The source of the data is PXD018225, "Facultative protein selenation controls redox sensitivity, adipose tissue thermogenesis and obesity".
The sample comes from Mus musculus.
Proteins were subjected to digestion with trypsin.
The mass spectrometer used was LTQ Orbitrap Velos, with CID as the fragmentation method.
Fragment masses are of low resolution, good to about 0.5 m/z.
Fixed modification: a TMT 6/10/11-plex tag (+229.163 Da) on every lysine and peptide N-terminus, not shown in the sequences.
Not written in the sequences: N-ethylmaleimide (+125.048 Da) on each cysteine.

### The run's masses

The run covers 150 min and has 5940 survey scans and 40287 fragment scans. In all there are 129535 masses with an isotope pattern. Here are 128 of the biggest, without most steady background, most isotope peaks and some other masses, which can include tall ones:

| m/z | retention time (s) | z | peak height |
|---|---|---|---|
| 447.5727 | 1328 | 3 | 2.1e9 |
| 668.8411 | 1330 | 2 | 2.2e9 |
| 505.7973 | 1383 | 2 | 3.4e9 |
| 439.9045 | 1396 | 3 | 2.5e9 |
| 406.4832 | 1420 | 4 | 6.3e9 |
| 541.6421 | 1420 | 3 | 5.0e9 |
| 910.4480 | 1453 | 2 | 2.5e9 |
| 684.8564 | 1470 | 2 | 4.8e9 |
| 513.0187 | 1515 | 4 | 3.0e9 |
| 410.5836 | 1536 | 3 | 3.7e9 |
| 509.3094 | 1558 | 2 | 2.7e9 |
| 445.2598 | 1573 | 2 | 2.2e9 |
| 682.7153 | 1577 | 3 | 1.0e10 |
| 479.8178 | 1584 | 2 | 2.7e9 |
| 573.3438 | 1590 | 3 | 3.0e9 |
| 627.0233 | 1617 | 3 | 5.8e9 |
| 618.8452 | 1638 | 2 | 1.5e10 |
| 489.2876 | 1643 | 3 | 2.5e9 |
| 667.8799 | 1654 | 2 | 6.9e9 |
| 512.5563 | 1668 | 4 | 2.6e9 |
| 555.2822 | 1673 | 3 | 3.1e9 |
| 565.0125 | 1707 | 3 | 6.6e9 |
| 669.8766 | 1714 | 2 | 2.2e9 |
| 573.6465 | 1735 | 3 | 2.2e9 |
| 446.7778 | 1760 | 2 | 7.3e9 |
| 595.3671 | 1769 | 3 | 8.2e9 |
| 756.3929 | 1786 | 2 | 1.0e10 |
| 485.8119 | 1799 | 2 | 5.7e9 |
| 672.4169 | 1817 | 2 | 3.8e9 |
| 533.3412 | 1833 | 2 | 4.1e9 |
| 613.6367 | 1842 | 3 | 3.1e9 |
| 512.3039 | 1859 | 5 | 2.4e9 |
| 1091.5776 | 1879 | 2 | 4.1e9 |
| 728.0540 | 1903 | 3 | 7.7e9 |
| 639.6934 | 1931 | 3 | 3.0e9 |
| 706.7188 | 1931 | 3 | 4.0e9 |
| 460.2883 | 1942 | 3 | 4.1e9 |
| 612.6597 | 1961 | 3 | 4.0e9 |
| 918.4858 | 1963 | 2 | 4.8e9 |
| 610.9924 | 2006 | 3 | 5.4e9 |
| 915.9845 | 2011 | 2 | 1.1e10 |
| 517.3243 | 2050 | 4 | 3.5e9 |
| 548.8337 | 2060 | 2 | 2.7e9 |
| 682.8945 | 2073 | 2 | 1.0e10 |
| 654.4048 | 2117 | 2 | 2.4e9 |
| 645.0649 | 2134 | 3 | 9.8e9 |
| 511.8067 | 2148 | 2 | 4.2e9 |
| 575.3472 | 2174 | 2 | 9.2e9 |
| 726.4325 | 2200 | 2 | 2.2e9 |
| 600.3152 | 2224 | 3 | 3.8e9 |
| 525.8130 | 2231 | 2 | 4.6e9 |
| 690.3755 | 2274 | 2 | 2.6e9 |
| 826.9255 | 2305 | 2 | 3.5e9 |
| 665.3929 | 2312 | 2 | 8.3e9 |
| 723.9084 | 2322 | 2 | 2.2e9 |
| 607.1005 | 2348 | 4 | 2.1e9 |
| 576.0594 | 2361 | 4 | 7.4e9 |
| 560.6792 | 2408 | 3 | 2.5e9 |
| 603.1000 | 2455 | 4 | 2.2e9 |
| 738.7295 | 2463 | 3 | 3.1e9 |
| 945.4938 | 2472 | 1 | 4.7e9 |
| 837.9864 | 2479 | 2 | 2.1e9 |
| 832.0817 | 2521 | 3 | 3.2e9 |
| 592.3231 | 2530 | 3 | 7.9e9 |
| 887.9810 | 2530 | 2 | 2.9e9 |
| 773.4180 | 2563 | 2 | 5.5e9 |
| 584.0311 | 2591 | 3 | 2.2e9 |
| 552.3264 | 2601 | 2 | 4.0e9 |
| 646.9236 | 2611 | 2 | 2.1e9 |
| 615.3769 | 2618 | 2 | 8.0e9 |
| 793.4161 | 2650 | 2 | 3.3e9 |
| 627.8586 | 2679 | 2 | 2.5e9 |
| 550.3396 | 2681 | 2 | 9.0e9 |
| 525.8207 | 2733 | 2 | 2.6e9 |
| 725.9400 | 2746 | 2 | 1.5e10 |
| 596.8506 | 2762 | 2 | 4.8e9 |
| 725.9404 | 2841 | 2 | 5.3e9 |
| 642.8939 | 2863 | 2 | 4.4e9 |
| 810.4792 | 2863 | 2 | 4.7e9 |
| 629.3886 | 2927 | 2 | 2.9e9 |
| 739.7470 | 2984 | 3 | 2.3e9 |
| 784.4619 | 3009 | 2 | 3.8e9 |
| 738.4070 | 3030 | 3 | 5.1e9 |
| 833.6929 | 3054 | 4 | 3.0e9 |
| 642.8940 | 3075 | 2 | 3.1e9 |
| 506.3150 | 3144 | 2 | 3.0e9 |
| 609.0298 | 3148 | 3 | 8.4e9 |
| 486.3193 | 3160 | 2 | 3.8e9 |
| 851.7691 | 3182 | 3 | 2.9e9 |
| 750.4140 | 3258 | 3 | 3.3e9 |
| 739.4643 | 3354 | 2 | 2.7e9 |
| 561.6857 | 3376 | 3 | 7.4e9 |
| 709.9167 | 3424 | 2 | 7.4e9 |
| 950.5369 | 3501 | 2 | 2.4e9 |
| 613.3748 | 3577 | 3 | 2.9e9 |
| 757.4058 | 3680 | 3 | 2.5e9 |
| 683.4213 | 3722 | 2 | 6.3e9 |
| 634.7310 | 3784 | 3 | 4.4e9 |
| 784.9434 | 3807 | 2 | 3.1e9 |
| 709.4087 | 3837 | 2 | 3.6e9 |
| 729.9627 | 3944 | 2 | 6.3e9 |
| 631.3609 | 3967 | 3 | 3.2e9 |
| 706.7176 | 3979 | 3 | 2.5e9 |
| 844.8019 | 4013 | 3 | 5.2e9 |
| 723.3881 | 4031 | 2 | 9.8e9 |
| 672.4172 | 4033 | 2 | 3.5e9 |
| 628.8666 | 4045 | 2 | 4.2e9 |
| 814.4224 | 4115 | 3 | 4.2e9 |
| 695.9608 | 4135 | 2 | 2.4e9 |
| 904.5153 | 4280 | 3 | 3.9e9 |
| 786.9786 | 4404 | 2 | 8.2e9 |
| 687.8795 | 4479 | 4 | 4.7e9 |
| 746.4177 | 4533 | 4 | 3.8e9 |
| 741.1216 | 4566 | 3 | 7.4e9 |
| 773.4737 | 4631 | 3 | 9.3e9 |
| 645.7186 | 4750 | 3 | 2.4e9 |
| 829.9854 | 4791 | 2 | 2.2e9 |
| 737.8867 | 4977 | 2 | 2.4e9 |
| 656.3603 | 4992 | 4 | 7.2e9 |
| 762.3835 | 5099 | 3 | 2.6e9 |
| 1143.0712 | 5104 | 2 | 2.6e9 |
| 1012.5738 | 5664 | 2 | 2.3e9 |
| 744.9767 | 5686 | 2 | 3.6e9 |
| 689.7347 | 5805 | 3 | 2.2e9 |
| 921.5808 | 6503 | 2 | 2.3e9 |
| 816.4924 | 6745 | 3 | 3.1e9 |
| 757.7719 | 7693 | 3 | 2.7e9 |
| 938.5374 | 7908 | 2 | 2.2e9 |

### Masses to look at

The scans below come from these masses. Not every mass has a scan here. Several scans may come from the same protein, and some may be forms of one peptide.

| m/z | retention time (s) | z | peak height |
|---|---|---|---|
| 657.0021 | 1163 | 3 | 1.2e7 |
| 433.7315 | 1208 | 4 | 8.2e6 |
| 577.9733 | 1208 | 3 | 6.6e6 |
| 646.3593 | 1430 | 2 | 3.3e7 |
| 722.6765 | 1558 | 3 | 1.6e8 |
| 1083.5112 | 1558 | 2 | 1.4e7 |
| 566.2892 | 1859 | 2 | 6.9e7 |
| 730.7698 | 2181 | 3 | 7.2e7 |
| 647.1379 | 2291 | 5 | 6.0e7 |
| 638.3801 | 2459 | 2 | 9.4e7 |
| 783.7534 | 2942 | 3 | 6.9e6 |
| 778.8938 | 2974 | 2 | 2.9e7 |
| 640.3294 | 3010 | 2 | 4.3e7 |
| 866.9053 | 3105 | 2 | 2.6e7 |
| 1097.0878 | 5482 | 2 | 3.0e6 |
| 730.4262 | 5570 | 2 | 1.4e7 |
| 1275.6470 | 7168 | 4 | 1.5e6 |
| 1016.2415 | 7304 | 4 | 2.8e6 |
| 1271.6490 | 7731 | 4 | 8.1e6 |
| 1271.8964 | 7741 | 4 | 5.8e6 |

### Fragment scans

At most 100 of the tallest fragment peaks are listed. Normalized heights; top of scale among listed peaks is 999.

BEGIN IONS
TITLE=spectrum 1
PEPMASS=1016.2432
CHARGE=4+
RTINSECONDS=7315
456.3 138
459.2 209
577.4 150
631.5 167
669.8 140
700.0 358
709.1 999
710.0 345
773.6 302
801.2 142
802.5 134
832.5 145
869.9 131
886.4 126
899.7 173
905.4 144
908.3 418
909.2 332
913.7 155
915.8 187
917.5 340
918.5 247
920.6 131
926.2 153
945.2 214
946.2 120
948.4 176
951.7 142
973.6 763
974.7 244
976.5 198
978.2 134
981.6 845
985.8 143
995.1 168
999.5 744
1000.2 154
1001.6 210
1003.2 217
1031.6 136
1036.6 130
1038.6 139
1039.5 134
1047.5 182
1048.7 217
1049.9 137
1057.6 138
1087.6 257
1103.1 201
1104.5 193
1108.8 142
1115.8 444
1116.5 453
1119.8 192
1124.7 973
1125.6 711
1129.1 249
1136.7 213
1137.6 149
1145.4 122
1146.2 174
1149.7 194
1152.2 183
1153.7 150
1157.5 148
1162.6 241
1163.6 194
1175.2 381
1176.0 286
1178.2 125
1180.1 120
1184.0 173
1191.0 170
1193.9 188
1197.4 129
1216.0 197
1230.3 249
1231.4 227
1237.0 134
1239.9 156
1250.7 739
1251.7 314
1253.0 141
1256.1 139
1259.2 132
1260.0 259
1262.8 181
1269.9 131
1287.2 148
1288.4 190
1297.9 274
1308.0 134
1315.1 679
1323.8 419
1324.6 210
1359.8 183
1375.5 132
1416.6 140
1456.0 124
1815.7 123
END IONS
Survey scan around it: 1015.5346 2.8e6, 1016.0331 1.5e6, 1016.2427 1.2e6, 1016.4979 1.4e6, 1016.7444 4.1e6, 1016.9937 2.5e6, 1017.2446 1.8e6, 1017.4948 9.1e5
Putative peptide: LIPLDEECAMDETPYVETLEPGGSGGSPDGAGGSK
Probability: 0.90
Runners-up: none found
Fragment ions: y15^2+ at 709.1, y22^2+ at 1124.7, b20^2+ at 1323.8, y23^2+ at 1175.2, y8 at 917.5, y16^2+ at 773.6, y8 iso1 at 918.5, y19^2+ at 945.2, b17^2+ at 1152.2, y13 at 1262.8, y24^2+ at 1239.9, y4 at 577.4, y15 at 1416.6, b2 at 456.3, b19^2+ at 1259.2

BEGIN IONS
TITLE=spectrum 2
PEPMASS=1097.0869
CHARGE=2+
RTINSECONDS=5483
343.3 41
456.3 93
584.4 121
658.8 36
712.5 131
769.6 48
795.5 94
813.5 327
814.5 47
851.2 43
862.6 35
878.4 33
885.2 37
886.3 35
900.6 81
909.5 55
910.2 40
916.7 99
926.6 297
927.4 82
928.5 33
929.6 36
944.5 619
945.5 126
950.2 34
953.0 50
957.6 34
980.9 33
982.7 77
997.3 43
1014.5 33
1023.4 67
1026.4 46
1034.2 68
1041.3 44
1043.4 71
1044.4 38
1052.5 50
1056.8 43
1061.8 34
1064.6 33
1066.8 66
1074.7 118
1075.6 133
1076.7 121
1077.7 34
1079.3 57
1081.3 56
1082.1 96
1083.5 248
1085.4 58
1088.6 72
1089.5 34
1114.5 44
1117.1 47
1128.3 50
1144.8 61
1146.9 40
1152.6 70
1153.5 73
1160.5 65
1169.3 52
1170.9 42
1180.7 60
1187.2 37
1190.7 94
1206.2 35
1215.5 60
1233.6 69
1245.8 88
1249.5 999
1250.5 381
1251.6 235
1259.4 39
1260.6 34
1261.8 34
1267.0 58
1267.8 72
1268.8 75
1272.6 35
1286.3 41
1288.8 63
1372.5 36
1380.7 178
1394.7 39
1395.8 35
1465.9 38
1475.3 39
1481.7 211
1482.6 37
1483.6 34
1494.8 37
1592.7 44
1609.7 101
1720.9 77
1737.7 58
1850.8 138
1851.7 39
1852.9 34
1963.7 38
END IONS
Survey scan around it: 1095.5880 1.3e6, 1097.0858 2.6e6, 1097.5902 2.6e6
Putative peptide: ILQQTMPPEQSFFLER
Probability: 0.99
Runners-up: none found
Fragment ions: y10 at 1249.5, b6 at 944.5, y10 iso1 at 1250.5, b5 at 813.5, y7 or b6-H2O at 926.6, y12 at 1481.7, y11 at 1380.7, y15 at 1850.8, b4 at 712.5, b6 iso1 at 945.5, b3 at 584.4, y13 at 1609.7, a6 at 916.7, b5-H2O at 795.5, b2 at 456.3, b9 at 1267.8, y9 at 1152.6, y14 at 1737.7, y7-NH3 at 909.5, b5 iso1 at 814.5, y13-NH3 at 1592.7, b1 at 343.3, y15 iso1 at 1851.7, b11-NH3 at 1465.9

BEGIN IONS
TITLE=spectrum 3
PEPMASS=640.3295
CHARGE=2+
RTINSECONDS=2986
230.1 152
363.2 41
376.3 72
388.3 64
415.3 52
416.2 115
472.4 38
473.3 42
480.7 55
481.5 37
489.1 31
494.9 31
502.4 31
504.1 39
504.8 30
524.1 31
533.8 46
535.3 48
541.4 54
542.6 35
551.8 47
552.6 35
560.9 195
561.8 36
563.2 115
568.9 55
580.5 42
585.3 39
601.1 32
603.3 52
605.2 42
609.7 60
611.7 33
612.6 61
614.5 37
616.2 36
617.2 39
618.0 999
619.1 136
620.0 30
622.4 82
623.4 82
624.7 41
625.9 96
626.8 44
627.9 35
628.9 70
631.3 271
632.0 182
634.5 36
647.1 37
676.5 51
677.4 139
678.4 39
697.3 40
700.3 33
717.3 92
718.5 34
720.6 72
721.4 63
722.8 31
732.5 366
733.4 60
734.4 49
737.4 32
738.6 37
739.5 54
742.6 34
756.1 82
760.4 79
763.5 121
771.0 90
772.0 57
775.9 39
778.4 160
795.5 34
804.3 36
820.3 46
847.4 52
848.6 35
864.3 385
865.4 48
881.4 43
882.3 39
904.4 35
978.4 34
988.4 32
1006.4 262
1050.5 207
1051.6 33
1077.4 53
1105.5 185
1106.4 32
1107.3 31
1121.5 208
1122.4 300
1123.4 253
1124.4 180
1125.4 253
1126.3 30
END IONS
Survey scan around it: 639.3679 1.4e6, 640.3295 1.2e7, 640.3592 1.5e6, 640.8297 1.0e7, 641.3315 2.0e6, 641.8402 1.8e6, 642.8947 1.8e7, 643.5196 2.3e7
Putative peptide: WFNTCVR
Probability: 0.98
Runners-up: none found
Fragment ions: y6 at 864.3, parent-H2O^2+ at 631.3, b5 at 1006.4, b6 at 1105.5, b4 at 778.4, b3 at 677.4, b2 at 563.2, b1 at 416.2, y5 at 717.3, b4-H2O at 760.4, y4 at 603.3, y6 iso1 at 865.4, a2 at 535.3, y4-H2O at 585.3, b3 iso1 at 678.4, a5 at 978.4, y5 iso1 at 718.5, y5-NH3 at 700.3, b5-H2O at 988.4, b6 iso1 at 1106.4

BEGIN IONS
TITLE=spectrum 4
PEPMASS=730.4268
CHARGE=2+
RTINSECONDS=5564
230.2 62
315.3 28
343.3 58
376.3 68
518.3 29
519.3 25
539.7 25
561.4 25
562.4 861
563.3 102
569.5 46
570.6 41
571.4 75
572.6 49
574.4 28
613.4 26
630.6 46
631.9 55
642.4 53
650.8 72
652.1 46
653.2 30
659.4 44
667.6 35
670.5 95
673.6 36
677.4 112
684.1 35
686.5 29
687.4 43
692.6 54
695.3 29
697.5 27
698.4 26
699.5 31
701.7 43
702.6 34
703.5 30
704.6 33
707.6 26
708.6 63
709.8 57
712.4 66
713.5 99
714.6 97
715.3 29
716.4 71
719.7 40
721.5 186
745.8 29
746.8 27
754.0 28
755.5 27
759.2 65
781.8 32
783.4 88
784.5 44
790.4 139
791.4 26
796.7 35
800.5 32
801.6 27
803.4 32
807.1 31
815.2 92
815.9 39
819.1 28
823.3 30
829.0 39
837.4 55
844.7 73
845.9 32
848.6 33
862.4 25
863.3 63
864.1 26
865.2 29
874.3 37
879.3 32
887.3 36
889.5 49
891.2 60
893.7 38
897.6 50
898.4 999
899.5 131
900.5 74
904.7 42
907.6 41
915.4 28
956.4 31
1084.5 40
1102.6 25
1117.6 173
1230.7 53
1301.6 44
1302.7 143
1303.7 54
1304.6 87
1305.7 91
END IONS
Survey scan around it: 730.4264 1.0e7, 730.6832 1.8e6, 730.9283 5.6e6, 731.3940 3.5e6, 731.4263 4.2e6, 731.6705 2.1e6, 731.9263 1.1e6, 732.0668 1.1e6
Putative peptide: LCVIDWK
Probability: 0.99
Runners-up: none found
Fragment ions: b5 at 898.4, y2 at 562.4, parent-H2O^2+ at 721.5, y6 at 1117.6, y4 at 790.4, b5 iso1 at 899.5, y3 at 677.4, y2 iso1 at 563.3, b3 at 670.5, b4 at 783.4, b2 at 571.4, y1 at 376.3, b1 at 343.3, a3 at 642.4, y5 at 889.5, b4 iso1 at 784.5, y3-H2O at 659.4, b6 at 1084.5, a1 at 315.3, y4 iso1 at 791.4

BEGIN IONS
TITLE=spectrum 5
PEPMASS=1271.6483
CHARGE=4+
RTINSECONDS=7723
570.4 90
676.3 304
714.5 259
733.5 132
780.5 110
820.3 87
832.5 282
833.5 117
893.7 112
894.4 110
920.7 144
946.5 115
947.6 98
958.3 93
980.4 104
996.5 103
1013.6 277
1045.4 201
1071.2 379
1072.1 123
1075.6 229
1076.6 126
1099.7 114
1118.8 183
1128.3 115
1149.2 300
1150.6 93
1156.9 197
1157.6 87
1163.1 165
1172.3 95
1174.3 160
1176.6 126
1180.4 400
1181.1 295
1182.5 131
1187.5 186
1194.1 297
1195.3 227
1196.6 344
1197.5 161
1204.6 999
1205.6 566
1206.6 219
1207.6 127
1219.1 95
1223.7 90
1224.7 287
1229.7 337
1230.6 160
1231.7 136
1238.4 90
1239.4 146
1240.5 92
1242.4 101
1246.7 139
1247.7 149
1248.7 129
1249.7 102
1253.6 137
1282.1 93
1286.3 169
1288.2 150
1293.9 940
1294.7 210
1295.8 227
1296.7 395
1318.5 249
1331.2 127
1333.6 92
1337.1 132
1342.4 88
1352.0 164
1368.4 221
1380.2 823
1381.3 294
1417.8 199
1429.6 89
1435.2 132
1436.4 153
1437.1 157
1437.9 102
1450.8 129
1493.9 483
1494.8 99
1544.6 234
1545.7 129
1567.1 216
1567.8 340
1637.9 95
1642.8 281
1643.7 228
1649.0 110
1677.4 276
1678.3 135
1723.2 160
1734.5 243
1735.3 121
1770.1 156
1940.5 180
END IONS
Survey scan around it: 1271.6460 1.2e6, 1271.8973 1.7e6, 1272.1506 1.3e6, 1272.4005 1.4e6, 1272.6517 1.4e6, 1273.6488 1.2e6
Putative peptide: LLNYVNEEPQDANGYFNLGMLAMDDKKDSEAESWMK at M+1
Probability: 0.45
Runners-up: LLNYVNEEPQDAN(deam)GYFNLGMLAMDDKKDSEAESWMK (prob. 0.45)
Either deamidation, or the instrument picked a heavier isotope.
Fragment ions (best match): b8 at 1204.6, y28^3+ at 1293.9, y18^2+ at 1380.2, b8 iso1 at 1205.6, y20^2+ at 1493.9, y25^3+ at 1180.4, b28^3+ at 1296.7, y12^2+ at 1071.2, y8 at 1196.6, y21^2+ at 1567.8, y15^2+ at 1229.7, b5 at 832.5, y23^2+ at 1677.4, y24^2+ at 1734.5, b11 at 1544.6, b7 at 1075.6, y21^3+ at 1045.4, y23^3+ at 1118.8, y16^2+ at 1286.3, y8 iso1 at 1197.5, y19^2+ at 1437.1, y25^2+ at 1770.1, y18^3+ at 920.7, b4 at 733.5, b11 iso1 at 1545.7, b7 iso1 at 1076.6, b5 iso1 at 833.5, b6 at 946.5, y22^3+ at 1099.7, y4 at 780.5, y22^2+ at 1649.0, y6 at 980.4, y19^3+ at 958.3, b3 at 570.4

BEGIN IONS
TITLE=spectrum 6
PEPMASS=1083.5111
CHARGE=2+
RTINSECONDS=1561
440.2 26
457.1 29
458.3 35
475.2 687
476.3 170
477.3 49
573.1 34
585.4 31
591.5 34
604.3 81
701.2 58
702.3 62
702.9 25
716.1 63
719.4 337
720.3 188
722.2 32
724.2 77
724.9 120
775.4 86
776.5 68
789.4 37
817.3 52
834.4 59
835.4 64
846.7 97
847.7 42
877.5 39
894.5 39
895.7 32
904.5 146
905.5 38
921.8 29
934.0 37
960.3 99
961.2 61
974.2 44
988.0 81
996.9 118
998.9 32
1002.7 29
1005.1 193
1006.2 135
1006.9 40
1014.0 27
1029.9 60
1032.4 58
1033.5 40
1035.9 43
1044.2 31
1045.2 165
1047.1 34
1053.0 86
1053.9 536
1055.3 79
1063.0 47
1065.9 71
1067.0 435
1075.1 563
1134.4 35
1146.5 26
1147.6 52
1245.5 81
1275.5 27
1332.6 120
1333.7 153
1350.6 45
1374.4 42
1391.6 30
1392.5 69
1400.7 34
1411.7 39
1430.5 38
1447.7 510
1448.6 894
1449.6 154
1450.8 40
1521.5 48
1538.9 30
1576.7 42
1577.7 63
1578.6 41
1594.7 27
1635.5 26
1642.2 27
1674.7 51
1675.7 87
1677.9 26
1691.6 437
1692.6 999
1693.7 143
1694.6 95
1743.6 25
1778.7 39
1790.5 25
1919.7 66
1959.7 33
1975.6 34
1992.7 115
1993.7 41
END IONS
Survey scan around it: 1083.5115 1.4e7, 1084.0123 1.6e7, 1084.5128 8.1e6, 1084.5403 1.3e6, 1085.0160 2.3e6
Putative peptide: IFREEQNGEDEDGGWR
Probability: 0.99
Runners-up: none found
Fragment ions: y4 at 475.2, b10 at 1447.7, b12 at 1691.6, y6 at 719.4, y6 iso1 at 720.3, y4 iso1 at 476.3, b5 at 904.5, b9 at 1332.6, b15^2+ at 996.9, b12^2+ at 846.7, b4 at 775.4, y11-NH3 at 1245.5, y6-NH3 at 702.3, y7 at 834.4, y6-H2O at 701.2, y7-NH3 at 817.3, b12-NH3 at 1674.7, b11 at 1576.7, y12-NH3 at 1374.4, b5 iso1 at 905.5, y10 at 1134.4, y12 at 1391.6, y4-H2O at 457.1, b7 at 1146.5

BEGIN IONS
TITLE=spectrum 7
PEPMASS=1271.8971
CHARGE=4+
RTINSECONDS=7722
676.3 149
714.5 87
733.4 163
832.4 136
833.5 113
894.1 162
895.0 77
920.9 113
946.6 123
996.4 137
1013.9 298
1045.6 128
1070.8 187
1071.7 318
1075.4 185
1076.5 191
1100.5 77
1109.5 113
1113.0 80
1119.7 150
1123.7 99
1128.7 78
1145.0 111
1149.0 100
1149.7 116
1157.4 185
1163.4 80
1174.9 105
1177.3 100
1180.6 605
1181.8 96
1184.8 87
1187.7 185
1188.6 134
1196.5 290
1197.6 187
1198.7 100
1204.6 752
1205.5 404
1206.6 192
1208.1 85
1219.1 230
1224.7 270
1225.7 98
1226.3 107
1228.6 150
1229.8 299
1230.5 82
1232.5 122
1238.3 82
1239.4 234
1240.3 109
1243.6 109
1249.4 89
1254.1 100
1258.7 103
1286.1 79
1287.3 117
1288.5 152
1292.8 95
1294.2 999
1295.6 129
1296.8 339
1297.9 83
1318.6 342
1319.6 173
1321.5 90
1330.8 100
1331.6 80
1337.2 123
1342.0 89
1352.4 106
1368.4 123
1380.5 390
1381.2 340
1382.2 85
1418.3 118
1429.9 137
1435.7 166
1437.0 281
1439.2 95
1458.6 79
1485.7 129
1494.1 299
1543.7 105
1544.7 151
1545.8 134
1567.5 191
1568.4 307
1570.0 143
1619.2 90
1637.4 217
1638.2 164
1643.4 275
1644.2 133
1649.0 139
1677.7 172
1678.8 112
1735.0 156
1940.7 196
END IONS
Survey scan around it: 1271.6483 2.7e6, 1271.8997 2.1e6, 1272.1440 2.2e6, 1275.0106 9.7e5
Putative peptide: LLNYVNEEPQDANGYFNLGMLAMDDKKDSEAESWMK at M+2
Probability: 0.75
Runners-up: LLNYVNEEPQDAN(deam)GYFNLGMLAMDDKKDSEAESWMK at M+1 (prob. 0.15); LLNYVNEEPQDANGYFN(deam)LGMLAMDDKKDSEAESWMK at M+1 (prob. 0.05)
Either deamidation, or the instrument picked a heavier isotope.
Fragment ions (best match): b8 at 1204.6, y25^3+ at 1180.6, b8 iso1 at 1205.5, y18^2+ at 1380.5, b28^3+ at 1296.8, y15^2+ at 1229.8, y20^2+ at 1494.1, y8 at 1196.5, y19^2+ at 1437.0, y21^2+ at 1567.5, y8 iso1 at 1197.6, b7 at 1075.4, y23^2+ at 1677.7, b4 at 733.4, b11 at 1544.7, y22^2+ at 1649.0, b10 at 1429.9, b5 at 832.4, b11 iso1 at 1545.8, b6 at 946.6, y7 at 1109.5, y16^2+ at 1286.1, y13^2+ at 1128.7

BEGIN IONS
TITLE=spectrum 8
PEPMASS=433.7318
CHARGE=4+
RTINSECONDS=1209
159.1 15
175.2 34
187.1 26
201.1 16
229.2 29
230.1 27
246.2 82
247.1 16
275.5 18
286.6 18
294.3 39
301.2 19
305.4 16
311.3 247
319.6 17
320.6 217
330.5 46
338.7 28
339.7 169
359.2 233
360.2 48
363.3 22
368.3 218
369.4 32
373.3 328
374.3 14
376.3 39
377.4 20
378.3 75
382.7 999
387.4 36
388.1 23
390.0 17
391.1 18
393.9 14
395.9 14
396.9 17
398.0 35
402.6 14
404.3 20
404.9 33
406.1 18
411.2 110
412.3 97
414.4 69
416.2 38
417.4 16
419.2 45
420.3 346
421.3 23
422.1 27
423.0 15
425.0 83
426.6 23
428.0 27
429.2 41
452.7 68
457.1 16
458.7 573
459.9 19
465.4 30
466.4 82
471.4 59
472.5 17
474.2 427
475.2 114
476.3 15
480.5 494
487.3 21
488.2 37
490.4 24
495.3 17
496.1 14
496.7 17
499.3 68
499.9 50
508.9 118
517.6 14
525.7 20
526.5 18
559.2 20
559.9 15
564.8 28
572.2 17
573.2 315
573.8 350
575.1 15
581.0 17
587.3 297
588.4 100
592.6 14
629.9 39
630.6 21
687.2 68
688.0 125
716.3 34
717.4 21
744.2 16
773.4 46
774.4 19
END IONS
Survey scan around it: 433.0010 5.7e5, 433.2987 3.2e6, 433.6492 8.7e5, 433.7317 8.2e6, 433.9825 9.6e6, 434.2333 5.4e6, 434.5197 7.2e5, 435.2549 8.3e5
Putative peptide: YRADSHGELDLAR
Probability: 0.99
Runners-up: none found
Fragment ions: b8^3+ at 382.7, b10^3+ at 458.7, b6^2+ at 480.5, y4 at 474.2, b9^3+ at 420.3, b8^2+ at 573.2, y5 at 587.3, y3 at 359.2, b4^2+ at 368.3, b6^3+ at 320.6, b7^3+ at 339.7, b7^2+ at 508.9, y4 iso1 at 475.2, y5 iso1 at 588.4, y2 at 246.2, y9^2+ at 499.3, y3 iso1 at 360.2, y7 at 773.4, y7^2+ at 387.4, y1 at 175.2, y6 at 716.3, y7 iso1 at 774.4

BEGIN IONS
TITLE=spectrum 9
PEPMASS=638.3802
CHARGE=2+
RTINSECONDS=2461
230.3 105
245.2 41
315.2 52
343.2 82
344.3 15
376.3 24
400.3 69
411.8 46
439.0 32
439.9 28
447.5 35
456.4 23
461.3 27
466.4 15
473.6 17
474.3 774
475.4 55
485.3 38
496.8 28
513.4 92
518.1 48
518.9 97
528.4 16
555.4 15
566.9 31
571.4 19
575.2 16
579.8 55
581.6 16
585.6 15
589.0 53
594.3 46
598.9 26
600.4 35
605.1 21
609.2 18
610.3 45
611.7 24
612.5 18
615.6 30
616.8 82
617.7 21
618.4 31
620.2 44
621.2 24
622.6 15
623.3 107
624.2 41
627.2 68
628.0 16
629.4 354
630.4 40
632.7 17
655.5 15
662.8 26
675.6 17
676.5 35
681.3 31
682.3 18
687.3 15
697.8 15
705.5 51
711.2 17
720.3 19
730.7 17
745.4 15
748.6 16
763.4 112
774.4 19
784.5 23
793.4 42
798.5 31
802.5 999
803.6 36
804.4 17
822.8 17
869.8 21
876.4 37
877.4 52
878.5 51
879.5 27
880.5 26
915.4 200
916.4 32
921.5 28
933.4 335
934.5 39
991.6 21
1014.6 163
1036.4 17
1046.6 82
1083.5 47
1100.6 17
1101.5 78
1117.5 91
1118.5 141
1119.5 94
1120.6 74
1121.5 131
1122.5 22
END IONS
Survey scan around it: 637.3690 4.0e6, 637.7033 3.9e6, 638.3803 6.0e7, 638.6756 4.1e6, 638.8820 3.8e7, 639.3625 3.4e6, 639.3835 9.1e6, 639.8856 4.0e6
Putative peptide: LGLSSDLVSR
Probability: 0.99
Runners-up: none found
Fragment ions: b6 at 802.5, y4 at 474.3, parent-H2O^2+ at 629.4, y9 at 933.4, b7 or y9-H2O at 915.4, b8 at 1014.6, y7 at 763.4, b3 at 513.4, b1 at 343.2, b2 at 400.3, y4 iso1 at 475.4, a1 at 315.2, b9-H2O at 1083.5, y9 iso1 at 934.5, a3 at 485.3, y8 at 876.4, b6 iso1 at 803.6, b4 at 600.4, b6-H2O at 784.5

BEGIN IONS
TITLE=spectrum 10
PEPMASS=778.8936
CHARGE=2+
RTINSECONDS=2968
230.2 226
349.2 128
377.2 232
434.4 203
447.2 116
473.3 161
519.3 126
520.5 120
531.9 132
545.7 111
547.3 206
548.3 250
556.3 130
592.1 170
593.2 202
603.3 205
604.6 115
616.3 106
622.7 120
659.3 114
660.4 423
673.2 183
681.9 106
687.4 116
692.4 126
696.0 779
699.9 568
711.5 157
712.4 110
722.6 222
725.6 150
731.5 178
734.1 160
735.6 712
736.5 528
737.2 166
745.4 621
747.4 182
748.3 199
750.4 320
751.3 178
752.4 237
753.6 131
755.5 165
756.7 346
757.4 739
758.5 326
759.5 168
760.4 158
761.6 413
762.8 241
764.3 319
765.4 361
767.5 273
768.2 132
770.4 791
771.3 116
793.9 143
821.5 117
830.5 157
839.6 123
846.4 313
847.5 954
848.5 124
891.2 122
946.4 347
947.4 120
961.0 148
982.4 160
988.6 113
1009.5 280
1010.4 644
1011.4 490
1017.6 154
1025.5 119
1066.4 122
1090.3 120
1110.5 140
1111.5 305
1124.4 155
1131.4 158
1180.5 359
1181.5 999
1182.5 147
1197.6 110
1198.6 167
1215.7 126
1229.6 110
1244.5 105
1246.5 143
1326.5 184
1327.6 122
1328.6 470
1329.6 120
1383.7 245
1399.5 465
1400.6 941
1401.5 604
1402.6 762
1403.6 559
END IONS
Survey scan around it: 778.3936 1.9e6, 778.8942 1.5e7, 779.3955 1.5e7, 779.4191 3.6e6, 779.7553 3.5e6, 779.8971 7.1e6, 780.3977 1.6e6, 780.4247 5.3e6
Putative peptide: FGLCAYTSQGR
Probability: 0.99
Runners-up: none found
Fragment ions: b4-H2O at 757.4, y8 at 1010.4, y8 iso1 at 1011.4, y10 at 1180.5, b4-H2O iso1 at 758.5, b5 at 846.4, b6 at 1009.5, y5 at 548.3, b1 at 377.2, b3 at 547.3, b2 at 434.4, a4 at 747.4, y6 at 711.5, b7 at 1110.5, a1 at 349.2, a3 at 519.3, y4 at 447.2, b8 at 1197.6

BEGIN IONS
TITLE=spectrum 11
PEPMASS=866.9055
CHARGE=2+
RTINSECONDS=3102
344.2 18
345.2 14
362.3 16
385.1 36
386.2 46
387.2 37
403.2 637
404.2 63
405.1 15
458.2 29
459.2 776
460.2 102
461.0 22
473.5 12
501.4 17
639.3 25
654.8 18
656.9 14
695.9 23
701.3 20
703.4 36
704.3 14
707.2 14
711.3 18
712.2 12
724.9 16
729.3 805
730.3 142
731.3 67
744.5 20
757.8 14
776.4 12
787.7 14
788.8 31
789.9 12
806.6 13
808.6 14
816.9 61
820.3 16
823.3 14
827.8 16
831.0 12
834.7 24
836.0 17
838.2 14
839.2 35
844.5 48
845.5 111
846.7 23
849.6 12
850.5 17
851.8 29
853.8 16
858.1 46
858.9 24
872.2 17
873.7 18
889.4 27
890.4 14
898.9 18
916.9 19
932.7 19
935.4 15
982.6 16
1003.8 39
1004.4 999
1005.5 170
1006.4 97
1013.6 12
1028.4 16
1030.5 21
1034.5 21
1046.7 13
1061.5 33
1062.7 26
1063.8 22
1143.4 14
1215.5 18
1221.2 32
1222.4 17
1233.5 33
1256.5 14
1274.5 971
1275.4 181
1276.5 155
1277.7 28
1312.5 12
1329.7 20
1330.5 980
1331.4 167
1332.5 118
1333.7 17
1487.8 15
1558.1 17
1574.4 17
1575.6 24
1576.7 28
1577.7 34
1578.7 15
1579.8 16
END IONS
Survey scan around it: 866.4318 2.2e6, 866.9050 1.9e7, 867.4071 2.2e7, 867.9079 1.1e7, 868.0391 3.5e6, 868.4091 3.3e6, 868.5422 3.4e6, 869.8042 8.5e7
Putative peptide: GGDPFWDGPGDPMR
Probability: 0.99
Runners-up: none found
Fragment ions: b7 at 1004.4, b11 at 1330.5, y11 at 1274.5, y7 at 729.3, b3 at 459.2, y3 at 403.2, y11 iso1 at 1275.4, b7 iso1 at 1005.5, b11 iso1 at 1331.4, y7 iso1 at 730.3, b3 iso1 at 460.2, y3 iso1 at 404.2, y8 at 844.5, y3-NH3 at 386.2, parent-H2O^2+ at 858.1, y3-H2O at 385.1, b5 at 703.4, b8 at 1061.5, b6 at 889.4, y9 at 1030.5, b5 iso1 at 704.3, b6 iso1 at 890.4

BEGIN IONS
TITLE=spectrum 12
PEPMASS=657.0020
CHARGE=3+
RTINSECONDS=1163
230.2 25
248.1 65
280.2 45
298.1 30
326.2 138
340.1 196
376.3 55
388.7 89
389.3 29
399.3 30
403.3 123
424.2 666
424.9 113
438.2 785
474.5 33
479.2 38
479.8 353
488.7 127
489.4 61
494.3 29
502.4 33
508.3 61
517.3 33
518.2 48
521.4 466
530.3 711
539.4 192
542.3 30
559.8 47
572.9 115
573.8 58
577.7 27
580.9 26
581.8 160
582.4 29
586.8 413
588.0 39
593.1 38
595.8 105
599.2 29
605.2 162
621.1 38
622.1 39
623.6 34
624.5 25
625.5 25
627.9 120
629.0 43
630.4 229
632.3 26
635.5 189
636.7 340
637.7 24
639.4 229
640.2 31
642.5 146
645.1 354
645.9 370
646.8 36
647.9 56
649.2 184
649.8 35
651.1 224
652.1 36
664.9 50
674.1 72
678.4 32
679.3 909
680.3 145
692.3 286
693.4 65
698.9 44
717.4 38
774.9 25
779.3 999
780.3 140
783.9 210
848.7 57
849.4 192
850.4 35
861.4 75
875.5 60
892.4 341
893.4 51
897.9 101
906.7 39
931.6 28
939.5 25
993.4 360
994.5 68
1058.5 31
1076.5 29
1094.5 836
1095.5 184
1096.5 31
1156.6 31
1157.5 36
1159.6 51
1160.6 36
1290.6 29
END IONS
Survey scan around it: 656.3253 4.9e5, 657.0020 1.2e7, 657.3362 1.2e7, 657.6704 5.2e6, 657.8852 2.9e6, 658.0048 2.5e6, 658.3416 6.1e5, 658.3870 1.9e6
Putative peptide: Q(-nh3)GSGHPVTTISSSDVER
Probability: 0.60
Runners-up: none found
Fragment ions: y7 at 779.3, b5 at 679.3, y10 at 1094.5, b7^2+ at 438.2, b9-H2O^2+ at 530.3, b10-H2O^2+ at 586.8, y12^2+ at 645.9, y9 at 993.4, b8-H2O^2+ at 479.8, y8 at 892.4, y6 at 692.3, b11-H2O^2+ at 630.4, b11^2+ at 639.4, parent-H2O^3+ at 651.1, b14^2+ at 783.9, b5^2+ at 340.1, b9^2+ at 539.4, y10 iso1 at 1095.5, y5 at 605.2, b5 iso1 at 680.3, y7 iso1 at 780.3, y3 at 403.3, b10^2+ at 595.8, b16^2+ at 897.9, b6^2+ at 388.7, y9 iso1 at 994.5, y6 iso1 at 693.4, b7 at 875.5, y8 iso1 at 893.4, y4 at 518.2, b4 at 542.3, y12 at 1290.6, y10-H2O at 1076.5

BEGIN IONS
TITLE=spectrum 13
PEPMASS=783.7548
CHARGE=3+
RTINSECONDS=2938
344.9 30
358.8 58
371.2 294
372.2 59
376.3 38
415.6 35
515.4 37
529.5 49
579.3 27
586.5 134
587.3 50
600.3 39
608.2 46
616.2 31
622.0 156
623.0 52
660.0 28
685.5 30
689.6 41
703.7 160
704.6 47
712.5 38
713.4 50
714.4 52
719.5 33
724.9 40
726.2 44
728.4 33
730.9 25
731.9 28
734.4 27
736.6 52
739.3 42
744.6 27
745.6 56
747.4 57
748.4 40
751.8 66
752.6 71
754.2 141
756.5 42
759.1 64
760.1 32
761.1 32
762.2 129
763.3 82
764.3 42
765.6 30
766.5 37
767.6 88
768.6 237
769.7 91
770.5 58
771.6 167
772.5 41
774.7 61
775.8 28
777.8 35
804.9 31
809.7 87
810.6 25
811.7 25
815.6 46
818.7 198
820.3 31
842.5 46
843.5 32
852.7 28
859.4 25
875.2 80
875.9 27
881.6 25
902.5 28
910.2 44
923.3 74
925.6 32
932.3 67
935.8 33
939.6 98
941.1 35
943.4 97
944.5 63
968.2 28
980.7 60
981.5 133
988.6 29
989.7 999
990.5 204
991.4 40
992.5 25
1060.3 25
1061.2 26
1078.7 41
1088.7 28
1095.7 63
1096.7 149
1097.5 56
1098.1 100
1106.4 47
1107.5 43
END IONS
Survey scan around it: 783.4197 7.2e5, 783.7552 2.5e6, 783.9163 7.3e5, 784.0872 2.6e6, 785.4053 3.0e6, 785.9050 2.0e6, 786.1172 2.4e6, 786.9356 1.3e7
Putative peptide: KEICNAYTELNDPVR at M+1
Probability: 0.99
Runners-up: none found
Fragment ions: b12^2+ at 989.7, y3 at 371.2, b9^2+ at 818.7, b7^2+ at 703.7, b6^2+ at 622.0, b8^2+ at 754.2, b5^2+ at 586.5, y8 at 943.4, y8 iso1 at 944.5, y3 iso1 at 372.2, y6 at 713.4, y7 at 842.5, y5 at 600.3

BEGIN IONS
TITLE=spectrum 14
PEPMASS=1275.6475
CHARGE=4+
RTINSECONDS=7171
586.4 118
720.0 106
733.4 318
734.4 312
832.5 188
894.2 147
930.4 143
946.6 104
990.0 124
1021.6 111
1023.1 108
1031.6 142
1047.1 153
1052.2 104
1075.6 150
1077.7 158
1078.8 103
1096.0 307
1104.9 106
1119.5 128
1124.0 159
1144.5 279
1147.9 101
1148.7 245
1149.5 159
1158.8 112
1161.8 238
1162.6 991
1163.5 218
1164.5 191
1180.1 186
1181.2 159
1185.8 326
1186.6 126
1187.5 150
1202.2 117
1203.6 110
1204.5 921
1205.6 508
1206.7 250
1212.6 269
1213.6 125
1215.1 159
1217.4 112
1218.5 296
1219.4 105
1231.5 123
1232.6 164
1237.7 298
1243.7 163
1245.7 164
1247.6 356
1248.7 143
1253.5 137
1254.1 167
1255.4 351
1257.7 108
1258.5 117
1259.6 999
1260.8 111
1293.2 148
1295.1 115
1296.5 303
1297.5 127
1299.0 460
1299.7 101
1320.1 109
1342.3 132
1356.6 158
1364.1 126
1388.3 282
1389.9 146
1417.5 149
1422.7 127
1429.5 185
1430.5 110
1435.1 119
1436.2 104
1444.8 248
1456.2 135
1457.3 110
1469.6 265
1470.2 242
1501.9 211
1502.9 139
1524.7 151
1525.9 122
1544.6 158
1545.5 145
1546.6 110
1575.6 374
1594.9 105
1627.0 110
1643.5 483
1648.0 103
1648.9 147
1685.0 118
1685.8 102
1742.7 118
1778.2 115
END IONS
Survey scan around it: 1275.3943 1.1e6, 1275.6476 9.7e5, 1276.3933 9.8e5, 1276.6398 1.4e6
Putative peptide: LLNYVNEEPQDANGYFNLGMLAMDDKKDSEAESWM(ox)K at M+1
Probability: 0.90
Runners-up: none found
Fragment ions: b18^2+ at 1162.6, b8 at 1204.5, b8 iso1 at 1205.6, y28^3+ at 1299.0, y21^2+ at 1575.6, b20-H2O^2+ at 1247.6, y25^3+ at 1185.8, b4 at 733.4, b28^3+ at 1296.5, y15^2+ at 1237.7, y18^2+ at 1388.3, y8 at 1212.6, y19^2+ at 1444.8, y20^2+ at 1501.9, b5 at 832.5, b11 at 1544.6, b7 at 1075.6, b11 iso1 at 1545.5, y8 iso1 at 1213.6, y14^2+ at 1202.2, b6 at 946.6

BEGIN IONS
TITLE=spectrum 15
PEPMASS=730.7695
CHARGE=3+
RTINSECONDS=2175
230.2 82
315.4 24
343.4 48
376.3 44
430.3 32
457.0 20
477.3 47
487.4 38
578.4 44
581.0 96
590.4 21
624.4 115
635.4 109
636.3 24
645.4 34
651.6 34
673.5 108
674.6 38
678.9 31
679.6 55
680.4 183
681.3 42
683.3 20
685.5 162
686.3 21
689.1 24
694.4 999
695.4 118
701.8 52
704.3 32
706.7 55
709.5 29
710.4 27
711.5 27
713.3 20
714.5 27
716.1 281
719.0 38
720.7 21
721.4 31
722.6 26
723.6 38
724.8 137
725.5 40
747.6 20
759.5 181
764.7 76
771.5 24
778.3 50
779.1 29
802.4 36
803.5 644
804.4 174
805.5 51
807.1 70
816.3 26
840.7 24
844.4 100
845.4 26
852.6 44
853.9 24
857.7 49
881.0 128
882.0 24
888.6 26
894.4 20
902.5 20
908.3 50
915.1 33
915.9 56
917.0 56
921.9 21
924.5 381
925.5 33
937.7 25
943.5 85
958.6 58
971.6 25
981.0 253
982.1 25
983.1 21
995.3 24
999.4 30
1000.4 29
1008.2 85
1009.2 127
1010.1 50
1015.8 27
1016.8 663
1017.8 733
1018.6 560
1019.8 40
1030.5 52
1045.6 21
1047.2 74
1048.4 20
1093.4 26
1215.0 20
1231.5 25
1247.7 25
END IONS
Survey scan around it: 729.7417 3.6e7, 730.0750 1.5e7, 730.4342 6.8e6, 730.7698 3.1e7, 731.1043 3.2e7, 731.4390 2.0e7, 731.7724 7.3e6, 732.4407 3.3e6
Putative peptide: LSGWGNVSKPAGTTK
Probability: 0.99
Runners-up: none found
Fragment ions: b9^2+ at 694.4, y6 at 803.5, y14^2+ at 924.5, y11^2+ at 759.5, y6 iso1 at 804.4, b9-H2O^2+ at 685.5, parent-H2O^3+ at 724.8, y13^2+ at 881.0, y8^2+ at 624.4, y4 at 635.4, b6 at 844.4, y7^2+ at 581.0, b7 at 943.5, b8 at 1030.5, b1 at 343.4, y2 at 477.3, y12^2+ at 852.6, y1 at 376.3, y3 at 578.4, b3 at 487.4, b2 at 430.3, b6 iso1 at 845.4, y8 at 1247.7, y4 iso1 at 636.3

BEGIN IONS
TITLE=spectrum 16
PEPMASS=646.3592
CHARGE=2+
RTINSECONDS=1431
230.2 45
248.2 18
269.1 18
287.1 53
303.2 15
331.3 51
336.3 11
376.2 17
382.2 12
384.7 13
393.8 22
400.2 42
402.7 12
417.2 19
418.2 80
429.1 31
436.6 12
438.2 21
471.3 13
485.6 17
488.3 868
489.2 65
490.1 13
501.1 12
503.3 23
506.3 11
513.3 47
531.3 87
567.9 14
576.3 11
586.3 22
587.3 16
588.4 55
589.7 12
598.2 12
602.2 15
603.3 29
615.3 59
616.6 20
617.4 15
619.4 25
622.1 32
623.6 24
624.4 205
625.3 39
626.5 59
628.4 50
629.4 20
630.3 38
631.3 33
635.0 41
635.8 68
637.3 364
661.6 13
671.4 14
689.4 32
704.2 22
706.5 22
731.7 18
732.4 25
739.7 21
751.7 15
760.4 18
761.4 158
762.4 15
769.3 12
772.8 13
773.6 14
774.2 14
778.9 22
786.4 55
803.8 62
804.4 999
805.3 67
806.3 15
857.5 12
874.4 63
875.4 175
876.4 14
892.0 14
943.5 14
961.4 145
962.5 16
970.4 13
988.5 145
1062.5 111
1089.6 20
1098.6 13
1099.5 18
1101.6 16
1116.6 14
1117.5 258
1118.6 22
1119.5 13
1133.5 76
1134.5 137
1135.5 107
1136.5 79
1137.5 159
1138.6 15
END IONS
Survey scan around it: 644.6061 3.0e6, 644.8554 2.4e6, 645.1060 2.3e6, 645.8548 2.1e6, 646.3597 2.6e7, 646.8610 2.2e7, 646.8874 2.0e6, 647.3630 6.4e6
Putative peptide: TSLGTDALER
Probability: 0.99
Runners-up: none found
Fragment ions: b6 at 804.4, y4 at 488.3, parent-H2O^2+ at 637.3, b9 at 1117.5, b7 at 875.4, y7 at 761.4, y9 at 961.4, b8 at 988.5, b3 at 531.3, b2 at 418.2, b6 iso1 at 805.3, y4 iso1 at 489.2, y8 at 874.4, b6-H2O at 786.4, b4 at 588.4, y2-NH3 at 287.1, b1 at 331.3, b3-H2O at 513.3, b5 at 689.4, y5 at 603.3, a3 at 503.3, b9 iso1 at 1118.6, y5-NH3 at 586.3, y9 iso1 at 962.5, y7 iso1 at 762.4, b7 iso1 at 876.4

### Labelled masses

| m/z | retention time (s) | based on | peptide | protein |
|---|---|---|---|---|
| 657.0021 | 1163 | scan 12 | Q(-nh3)GSGHPVTTISSSDVER (uncertain) | Parp12, if the peptide is right |
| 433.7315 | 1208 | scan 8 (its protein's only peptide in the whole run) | YRADSHGELDLAR | Acot1 (or a close relative) (rests on one peptide) |
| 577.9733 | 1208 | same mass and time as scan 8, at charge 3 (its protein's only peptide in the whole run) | YRADSHGELDLAR | Acot1 (or a close relative) (rests on one peptide) |
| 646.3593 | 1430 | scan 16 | TSLGTDALER | Parp12 |
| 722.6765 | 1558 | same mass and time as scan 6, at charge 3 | IFREEQNGEDEDGGWR | Gigyf2 |
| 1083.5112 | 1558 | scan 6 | IFREEQNGEDEDGGWR | Gigyf2 |
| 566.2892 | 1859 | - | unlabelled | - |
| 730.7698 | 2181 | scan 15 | LSGWGNVSKPAGTTK | Gigyf2 |
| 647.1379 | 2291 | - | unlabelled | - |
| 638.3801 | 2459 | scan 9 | LGLSSDLVSR | Parp12 |
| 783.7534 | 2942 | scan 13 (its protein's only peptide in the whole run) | KEICNAYTELNDPVR at M+1 | Kars1 (rests on one peptide) |
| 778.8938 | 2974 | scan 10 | FGLCAYTSQGR | Vars1 |
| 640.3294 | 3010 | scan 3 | WFNTCVR | Vars1 |
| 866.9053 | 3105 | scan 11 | GGDPFWDGPGDPMR | Ppp1r10 |
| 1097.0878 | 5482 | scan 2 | ILQQTMPPEQSFFLER | Mgme1 |
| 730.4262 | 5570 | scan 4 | LCVIDWK | Mgme1 |
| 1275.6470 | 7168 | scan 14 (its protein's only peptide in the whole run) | LLNYVNEEPQDANGYFNLGMLAMDDKKDSEAESWM(ox)K at M+1 | Tmtc3 (rests on one peptide) |
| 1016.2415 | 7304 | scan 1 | LIPLDEECAMDETPYVETLEPGGSGGSPDGAGGSK | Ppp1r10 |
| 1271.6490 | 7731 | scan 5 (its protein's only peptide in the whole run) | LLNYVNEEPQDANGYFNLGMLAMDDKKDSEAESWMK at M+1 (uncertain) | Tmtc3 (rests on one peptide) |
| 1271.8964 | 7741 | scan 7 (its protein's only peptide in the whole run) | LLNYVNEEPQDANGYFNLGMLAMDDKKDSEAESWMK at M+2 (uncertain) | Tmtc3 (rests on one peptide) |

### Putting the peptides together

- Scans 1 and 11: 2 peptides of Serine/threonine-protein phosphatase 1 regulatory subunit 10 (Ppp1r10, Q80W00). These scans cover residues 519-553 and 675-688 of its 888 residues.
- Scans 2 and 4: 2 peptides of Mitochondrial genome maintenance exonuclease 1 (Mgme1, Q9CXC3). These scans cover residues 134-149 and 244-250 of its 338 residues.
- Scans 3 and 10: 2 peptides of Valine--tRNA ligase (Vars1, Q9Z1Q9). These scans cover residues 190-196 and 923-933 of its 1263 residues.
- Scans 6 and 15: 2 peptides of GRB10-interacting GYF protein 2 (Gigyf2, Q6Y7W8). These scans cover residues 207-222 and 988-1002 of its 1291 residues.
- Scans 9 and 16: 2 peptides of Protein mono-ADP-ribosyltransferase PARP12 (Parp12, Q8BZ20). These scans cover residues 33-42 and 222-231 of its 711 residues. Scan 12 may belong here too.